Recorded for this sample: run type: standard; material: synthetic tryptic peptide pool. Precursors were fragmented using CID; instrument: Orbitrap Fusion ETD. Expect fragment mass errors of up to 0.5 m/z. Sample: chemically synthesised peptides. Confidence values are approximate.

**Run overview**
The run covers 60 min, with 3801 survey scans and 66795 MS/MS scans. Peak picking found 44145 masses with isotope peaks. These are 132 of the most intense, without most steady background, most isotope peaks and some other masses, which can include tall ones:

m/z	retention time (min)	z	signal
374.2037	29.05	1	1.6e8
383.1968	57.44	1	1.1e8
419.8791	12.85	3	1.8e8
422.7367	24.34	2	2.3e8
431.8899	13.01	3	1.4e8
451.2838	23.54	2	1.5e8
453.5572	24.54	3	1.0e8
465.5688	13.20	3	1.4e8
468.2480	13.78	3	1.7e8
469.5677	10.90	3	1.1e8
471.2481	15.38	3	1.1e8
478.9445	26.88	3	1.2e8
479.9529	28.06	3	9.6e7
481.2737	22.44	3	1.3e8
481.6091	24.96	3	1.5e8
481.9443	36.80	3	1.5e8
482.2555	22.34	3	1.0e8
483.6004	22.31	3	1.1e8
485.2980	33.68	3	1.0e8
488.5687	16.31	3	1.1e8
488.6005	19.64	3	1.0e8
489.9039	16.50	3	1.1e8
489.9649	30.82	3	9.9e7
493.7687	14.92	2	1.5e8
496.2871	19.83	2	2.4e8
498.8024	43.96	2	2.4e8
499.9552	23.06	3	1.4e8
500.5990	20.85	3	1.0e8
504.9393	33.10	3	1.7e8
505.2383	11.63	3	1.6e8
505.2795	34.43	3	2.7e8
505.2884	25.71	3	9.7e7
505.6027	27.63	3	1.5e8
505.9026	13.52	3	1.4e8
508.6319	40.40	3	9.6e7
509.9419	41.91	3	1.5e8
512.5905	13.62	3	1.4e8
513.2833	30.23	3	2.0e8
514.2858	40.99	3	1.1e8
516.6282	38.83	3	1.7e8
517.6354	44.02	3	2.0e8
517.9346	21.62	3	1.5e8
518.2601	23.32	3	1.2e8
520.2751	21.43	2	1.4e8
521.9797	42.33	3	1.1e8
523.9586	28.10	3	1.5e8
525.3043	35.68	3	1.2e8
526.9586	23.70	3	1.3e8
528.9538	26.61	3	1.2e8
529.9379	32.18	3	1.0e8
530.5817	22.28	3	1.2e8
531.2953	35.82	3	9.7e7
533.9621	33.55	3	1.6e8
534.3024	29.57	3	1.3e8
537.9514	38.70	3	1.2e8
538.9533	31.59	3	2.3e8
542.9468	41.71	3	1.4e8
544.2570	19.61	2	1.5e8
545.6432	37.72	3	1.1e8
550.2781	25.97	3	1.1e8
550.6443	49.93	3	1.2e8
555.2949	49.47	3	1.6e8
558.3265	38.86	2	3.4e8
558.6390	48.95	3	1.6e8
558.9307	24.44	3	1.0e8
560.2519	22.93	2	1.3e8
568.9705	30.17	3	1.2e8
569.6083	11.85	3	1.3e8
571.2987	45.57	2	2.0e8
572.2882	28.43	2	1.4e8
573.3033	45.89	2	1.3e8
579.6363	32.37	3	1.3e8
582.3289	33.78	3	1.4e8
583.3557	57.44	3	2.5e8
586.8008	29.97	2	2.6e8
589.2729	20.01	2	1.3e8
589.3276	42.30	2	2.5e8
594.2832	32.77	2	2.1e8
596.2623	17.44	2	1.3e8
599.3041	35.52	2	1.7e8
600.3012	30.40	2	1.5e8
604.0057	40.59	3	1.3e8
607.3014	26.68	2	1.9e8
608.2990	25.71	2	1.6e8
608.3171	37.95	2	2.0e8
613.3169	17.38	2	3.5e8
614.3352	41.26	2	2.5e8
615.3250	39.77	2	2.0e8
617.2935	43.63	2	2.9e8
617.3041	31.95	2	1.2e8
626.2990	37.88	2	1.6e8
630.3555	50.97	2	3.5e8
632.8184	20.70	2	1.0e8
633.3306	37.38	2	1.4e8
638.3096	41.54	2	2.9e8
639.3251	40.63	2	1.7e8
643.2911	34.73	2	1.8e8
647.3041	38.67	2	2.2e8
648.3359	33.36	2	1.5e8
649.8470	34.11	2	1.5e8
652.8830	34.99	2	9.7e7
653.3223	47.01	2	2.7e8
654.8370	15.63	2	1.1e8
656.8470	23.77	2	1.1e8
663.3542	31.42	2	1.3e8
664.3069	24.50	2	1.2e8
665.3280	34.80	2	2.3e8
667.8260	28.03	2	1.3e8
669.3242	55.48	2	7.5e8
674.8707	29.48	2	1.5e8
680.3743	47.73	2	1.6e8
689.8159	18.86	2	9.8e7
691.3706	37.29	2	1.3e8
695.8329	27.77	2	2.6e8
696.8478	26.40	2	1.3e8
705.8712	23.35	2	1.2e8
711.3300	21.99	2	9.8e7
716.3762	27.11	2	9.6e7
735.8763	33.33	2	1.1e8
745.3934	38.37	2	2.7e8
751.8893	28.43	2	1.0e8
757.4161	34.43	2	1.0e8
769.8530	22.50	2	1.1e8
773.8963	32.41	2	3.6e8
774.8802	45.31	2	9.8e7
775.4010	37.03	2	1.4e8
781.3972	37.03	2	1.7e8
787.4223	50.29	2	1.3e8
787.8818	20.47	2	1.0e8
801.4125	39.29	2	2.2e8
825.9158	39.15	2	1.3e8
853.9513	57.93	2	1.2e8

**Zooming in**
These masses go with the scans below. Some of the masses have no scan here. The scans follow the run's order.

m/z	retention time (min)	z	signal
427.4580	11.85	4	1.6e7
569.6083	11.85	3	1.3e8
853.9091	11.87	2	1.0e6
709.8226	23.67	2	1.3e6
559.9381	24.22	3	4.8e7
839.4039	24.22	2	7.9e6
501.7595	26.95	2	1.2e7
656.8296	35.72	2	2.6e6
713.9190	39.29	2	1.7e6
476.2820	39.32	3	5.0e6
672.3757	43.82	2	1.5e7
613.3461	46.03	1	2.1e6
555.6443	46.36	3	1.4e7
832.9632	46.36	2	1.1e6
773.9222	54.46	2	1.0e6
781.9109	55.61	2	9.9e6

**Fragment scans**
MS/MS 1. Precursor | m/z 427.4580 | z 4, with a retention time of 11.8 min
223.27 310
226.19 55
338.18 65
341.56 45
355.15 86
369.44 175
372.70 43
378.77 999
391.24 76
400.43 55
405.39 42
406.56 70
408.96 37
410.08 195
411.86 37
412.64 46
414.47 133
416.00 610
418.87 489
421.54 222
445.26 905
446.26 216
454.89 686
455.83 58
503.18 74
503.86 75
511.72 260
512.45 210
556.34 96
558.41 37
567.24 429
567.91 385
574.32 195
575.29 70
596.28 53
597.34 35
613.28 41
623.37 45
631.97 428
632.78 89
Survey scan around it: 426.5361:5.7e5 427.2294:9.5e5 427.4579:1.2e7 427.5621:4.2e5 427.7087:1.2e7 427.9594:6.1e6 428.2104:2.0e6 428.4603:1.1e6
Proposed sequence: HLEQRDEPQEPSNK
Confidence: high, 90%
Labelled peaks:
b9^3	378.77
y4	445.26
b7^2	454.89
b9^2	567.24
b10^2	631.97
a2 or y4^2	223.27
b10^3	421.54
y4 M+1	446.26
y5	574.32
y5-H2O	556.34
y5 M+1	575.29

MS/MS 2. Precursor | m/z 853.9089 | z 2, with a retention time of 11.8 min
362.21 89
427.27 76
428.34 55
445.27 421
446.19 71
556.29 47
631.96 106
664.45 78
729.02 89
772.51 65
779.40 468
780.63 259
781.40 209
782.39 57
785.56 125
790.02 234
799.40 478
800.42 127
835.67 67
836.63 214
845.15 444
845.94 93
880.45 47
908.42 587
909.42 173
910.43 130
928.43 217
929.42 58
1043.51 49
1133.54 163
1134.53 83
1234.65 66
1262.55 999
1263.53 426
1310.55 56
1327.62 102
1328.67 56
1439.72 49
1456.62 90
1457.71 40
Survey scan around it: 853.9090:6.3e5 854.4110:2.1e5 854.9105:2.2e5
Proposed sequence: HLEQRDEPQEPSNK
Confidence: very high, 99%
Labelled peaks:
b10	1262.55
b7	908.42
y7	799.40
b6	779.40
prec-H2O^2	845.15
b10 M+1	1263.53
y4	445.27
y8	928.43
b7 M+1	909.42
b9	1133.54
y7 M+1	800.42
y13^2	785.56
b10^2	631.96
y11	1327.62
y12	1456.62
b3-H2O	362.21
y12^2	729.02
b9 M+1	1134.53
y4-H2O	427.27
y4 M+1	446.19
a10	1234.65
y8 M+1	929.42
y11-NH3	1310.55
y11 M+1	1328.67
y9	1043.51
y12-NH3	1439.72
y5-H2O	556.29
a7	880.45
y12 M+1	1457.71

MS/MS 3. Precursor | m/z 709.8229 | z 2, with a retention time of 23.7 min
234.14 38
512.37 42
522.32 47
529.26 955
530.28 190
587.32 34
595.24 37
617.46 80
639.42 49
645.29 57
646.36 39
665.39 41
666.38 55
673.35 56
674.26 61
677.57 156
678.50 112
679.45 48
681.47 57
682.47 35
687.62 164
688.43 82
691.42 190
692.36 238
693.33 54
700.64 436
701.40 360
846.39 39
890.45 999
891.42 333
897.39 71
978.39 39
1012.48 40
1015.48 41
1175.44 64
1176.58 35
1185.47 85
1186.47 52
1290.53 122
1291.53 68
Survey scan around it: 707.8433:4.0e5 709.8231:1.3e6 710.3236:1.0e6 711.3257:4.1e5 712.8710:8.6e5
Proposed sequence: KDDDSLSEASHSK
Confidence: very low, 30%
Labelled peaks:
b8	890.45
y5	529.26
prec-H2O^2	700.64
b8 M+1	891.42
y5 M+1	530.28
y12	1290.53
b11	1185.47
y12 M+1	1291.53
y11	1175.44
b6	674.26
b11 M+1	1186.47
y5-NH3	512.37
y2	234.14
y11 M+1	1176.58

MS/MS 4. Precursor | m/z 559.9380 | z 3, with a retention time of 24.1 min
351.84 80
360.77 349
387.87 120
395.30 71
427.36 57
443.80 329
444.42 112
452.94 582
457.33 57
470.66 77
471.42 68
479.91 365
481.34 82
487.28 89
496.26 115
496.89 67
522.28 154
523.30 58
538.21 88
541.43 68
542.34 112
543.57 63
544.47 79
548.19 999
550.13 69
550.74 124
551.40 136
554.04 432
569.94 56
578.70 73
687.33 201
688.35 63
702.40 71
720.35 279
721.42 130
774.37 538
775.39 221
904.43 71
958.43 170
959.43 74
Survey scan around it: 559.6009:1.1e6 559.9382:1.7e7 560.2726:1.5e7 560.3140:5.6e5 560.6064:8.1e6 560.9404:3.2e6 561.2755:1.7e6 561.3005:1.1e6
Proposed sequence: RSQWESPSPTPSYR
Confidence: high, 90%
Labelled peaks:
y8^2	452.94
b6	774.37
prec-H2O^3	554.04
b8^2	479.91
y6^2	360.77
y8-H2O^2	443.80
y6	720.35
b6 M+1	775.39
b5	687.33
b8	958.43
y4	522.28
y6 M+1	721.42
b6^2	387.87
y9^2	496.26
y9-H2O^2	487.28
b8 M+1	959.43
b10^2	578.70
y8	904.43
y6-H2O	702.40
y7-H2O^2	395.30
b5 M+1	688.35
y4 M+1	523.30
b7-H2O^2	427.36
b10-H2O^2	569.94

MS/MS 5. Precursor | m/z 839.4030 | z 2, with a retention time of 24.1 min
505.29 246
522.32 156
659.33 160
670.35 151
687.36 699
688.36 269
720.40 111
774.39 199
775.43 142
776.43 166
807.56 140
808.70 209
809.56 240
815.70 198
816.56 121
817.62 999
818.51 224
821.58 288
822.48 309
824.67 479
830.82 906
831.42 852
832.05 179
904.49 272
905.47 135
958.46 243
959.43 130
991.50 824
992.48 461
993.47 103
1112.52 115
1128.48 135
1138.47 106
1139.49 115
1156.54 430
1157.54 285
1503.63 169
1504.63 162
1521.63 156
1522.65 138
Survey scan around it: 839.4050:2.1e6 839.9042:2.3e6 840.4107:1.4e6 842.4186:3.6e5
Same neutral mass as scan 4, in a different charge state and at about the same time. Shared peaks include scan 4's b5, b6, b8, y4, y6 and y8.
Proposed sequence: RSQWESPSPTPSYR
Confidence: very high, 99%
Labelled peaks:
prec-H2O^2	830.82
y9	991.50
b5	687.36
y9 M+1	992.48
b10	1156.54
b10 M+1	1157.54
y8	904.49
b5 M+1	688.36
y4-NH3	505.29
b8	958.46
b6	774.39
b13	1503.63
b13 M+1	1504.63
a5	659.33
y13	1521.63
y4	522.32
b5-NH3	670.35
y7	807.56
y13 M+1	1522.65
y8 M+1	905.47
b8 M+1	959.43
b10-NH3	1139.49
y6	720.40
b10-H2O	1138.47

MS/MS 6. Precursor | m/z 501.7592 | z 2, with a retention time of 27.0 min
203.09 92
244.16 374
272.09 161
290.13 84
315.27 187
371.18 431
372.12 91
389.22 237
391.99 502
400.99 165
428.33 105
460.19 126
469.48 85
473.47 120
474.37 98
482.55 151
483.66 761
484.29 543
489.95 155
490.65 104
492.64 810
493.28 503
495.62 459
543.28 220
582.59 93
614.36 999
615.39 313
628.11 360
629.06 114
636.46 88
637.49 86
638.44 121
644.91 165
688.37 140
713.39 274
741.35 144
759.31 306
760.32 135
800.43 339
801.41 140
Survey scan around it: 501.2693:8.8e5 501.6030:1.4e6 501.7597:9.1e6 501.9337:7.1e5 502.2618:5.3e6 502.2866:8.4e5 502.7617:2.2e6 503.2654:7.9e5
Proposed sequence: DSSVADLAPK
Confidence: very high, 99%
Labelled peaks:
y6	614.36
prec-H2O^2	492.64
b4-H2O	371.18
y2	244.16
y8	800.43
y6 M+1	615.39
b8	759.31
y7	713.39
b4	389.22
y5	543.28
y3	315.27
y8^2	400.99
b3-H2O	272.09
b8-H2O	741.35
y8 M+1	801.41
b7	688.37
b8 M+1	760.32
b5	460.19
y4	428.33
b2	203.09
b4-H2O M+1	372.12
b3	290.13

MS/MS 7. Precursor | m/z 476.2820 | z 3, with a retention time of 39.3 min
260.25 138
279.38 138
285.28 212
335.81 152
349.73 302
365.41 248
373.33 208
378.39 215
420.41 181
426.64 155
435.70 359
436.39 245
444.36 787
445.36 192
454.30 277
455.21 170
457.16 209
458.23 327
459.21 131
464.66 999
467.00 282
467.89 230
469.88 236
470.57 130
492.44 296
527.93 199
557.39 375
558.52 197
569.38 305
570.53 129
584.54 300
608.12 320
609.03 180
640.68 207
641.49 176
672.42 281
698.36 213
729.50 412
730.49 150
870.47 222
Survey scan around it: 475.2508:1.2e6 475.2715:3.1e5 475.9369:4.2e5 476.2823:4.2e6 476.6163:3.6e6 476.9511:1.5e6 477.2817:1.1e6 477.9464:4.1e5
Proposed sequence: IRALDEGDIALLK
Confidence: very high, 99%
Labelled peaks:
y4	444.36
y7	729.50
y5	557.39
b8^2	435.70
b5	569.38
b6^2	349.73
b11^2	584.54
b9^2	492.44
y6	672.42
b4	454.30
y7^2	365.41
b8	870.47
b7^2	378.39
b6	698.36
b5^2	285.28
y3	373.33
b10^2	527.93
y4 M+1	445.36
y7 M+1	730.49
y5^2	279.38
y2	260.25
prec-H2O^3	470.57
b5 M+1	570.53

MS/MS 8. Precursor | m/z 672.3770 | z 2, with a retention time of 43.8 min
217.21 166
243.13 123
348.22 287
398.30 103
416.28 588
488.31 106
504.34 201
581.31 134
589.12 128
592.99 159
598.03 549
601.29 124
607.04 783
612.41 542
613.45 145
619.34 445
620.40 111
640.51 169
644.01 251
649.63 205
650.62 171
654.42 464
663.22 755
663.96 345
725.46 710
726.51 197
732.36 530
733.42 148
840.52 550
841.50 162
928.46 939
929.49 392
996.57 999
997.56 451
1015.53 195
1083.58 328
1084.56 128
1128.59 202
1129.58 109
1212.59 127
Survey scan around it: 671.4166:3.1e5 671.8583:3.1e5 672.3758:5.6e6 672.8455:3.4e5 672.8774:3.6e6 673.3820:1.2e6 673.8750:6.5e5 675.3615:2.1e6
Proposed sequence: SKLSPVLDGVSEL
Confidence: very high, 99%
Labelled peaks:
b10	996.57
y9	928.46
b12^2	607.04
prec-H2O^2	663.22
b7	725.46
b4	416.28
b8	840.52
b6	612.41
y7	732.36
b10 M+1	997.56
y6	619.34
y9 M+1	929.49
b11	1083.58
y3	348.22
y11	1128.59
y5	504.34
b7 M+1	726.51
y10	1015.53
b8 M+1	841.50
y7 M+1	733.42
b6 M+1	613.45
b11 M+1	1084.56
b12	1212.59
y6-H2O	601.29
y2-H2O	243.13
y6 M+1	620.40
y11 M+1	1129.58
b4-H2O	398.30

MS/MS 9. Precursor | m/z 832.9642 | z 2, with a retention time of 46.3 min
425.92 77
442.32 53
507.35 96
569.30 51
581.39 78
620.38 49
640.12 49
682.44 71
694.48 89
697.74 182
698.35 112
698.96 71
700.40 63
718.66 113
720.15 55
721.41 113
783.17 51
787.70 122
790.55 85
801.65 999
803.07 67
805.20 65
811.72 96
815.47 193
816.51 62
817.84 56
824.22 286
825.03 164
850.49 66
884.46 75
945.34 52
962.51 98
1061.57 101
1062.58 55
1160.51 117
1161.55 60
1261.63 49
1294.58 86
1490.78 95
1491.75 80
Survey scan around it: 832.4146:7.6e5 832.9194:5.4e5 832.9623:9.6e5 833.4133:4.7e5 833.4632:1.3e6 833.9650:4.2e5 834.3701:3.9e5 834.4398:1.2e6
Proposed sequence: ILC(cam)SLVERISGYVR
Confidence: high, 90%
Labelled peaks:
prec-H2O^2	824.22
b7	815.47
y9-NH3	1061.57
y8-NH3	962.51
b13	1490.78
y6	694.48
b13 M+1	1491.75
y5	581.39
y7^2	425.92
y7	850.49
b7 M+1	816.51
y9-NH3 M+1	1062.58
y12^2	720.15
b5-H2O	569.30
y11-NH3	1261.63
y11^2	640.12

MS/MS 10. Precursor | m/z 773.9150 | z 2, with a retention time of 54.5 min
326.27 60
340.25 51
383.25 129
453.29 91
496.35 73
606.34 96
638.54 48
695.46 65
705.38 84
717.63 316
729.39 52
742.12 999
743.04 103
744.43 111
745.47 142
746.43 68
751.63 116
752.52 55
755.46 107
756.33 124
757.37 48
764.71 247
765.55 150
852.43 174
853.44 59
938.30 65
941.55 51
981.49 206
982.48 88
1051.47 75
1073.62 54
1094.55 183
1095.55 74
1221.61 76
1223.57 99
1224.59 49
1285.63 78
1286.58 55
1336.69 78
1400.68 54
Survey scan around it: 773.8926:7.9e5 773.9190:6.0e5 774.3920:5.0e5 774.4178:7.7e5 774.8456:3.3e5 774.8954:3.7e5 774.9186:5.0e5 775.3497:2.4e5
Proposed sequence: PLEILEFVQEAMK
Confidence: very high, 99%
Labelled peaks:
prec-H2O^2	764.71
y8	981.49
y9	1094.55
y7	852.43
y5	606.34
b4	453.29
y8 M+1	982.48
y6	705.38
y11	1336.69
b9-H2O	1051.47
y9 M+1	1095.55
b6	695.46
y7 M+1	853.44
b12	1400.68
b8	941.55
b3	340.25

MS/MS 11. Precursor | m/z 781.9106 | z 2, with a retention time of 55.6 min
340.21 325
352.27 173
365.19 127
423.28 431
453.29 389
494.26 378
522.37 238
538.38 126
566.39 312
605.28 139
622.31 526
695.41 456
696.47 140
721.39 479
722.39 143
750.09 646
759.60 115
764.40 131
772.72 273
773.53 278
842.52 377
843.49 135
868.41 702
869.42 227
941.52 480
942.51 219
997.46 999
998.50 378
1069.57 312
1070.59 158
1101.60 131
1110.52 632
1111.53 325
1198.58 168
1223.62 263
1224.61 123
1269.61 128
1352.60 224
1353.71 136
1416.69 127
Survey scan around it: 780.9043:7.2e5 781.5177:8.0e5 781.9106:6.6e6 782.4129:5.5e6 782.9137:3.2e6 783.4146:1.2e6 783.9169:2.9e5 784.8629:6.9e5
Compared with scan 10, this peptide measures about 15.99 Da heavier. Recurring here: that scan's b3, b4, b6 and b8. Moved by the same mass: scan 10's b12 to 1416.69, y5 to 622.31, y6 to 721.39, y7 to 868.41, y8 to 997.46.
Proposed sequence: PLEILEFVQEAM(ox)K
Confidence: very high, 99%
Labelled peaks:
y8	997.46
y7	868.41
y9	1110.52
y5	622.31
b8	941.52
y6	721.39
b6	695.41
b4	453.29
y4	494.26
y8 M+1	998.50
b7	842.52
b3	340.21
y9 M+1	1111.53
b9	1069.57
b5	566.39
prec-H2O^2	772.72
y10	1223.62
y7 M+1	869.42
y11	1352.60
b8 M+1	942.51
y6-H2O^2	352.27
b10	1198.58
b9 M+1	1070.59
y6 M+1	722.39
b6 M+1	696.47
y5-NH3	605.28
y11 M+1	1353.71
b7 M+1	843.49
b11	1269.61
b12	1416.69
y3	365.19
a5	538.38
y10 M+1	1224.61

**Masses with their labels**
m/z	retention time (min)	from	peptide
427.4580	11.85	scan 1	HLEQRDEPQEPSNK
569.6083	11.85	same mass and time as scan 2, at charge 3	HLEQRDEPQEPSNK
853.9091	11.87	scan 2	HLEQRDEPQEPSNK
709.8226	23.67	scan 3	KDDDSLSEASHSK (only a guess)
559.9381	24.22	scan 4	RSQWESPSPTPSYR
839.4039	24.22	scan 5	RSQWESPSPTPSYR
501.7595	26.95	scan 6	DSSVADLAPK
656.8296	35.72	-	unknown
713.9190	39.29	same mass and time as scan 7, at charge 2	IRALDEGDIALLK
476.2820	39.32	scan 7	IRALDEGDIALLK
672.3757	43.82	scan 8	SKLSPVLDGVSEL
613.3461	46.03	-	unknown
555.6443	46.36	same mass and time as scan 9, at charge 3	ILC(cam)SLVERISGYVR
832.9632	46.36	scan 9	ILC(cam)SLVERISGYVR
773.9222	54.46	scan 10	PLEILEFVQEAMK
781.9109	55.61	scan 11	PLEILEFVQEAM(ox)K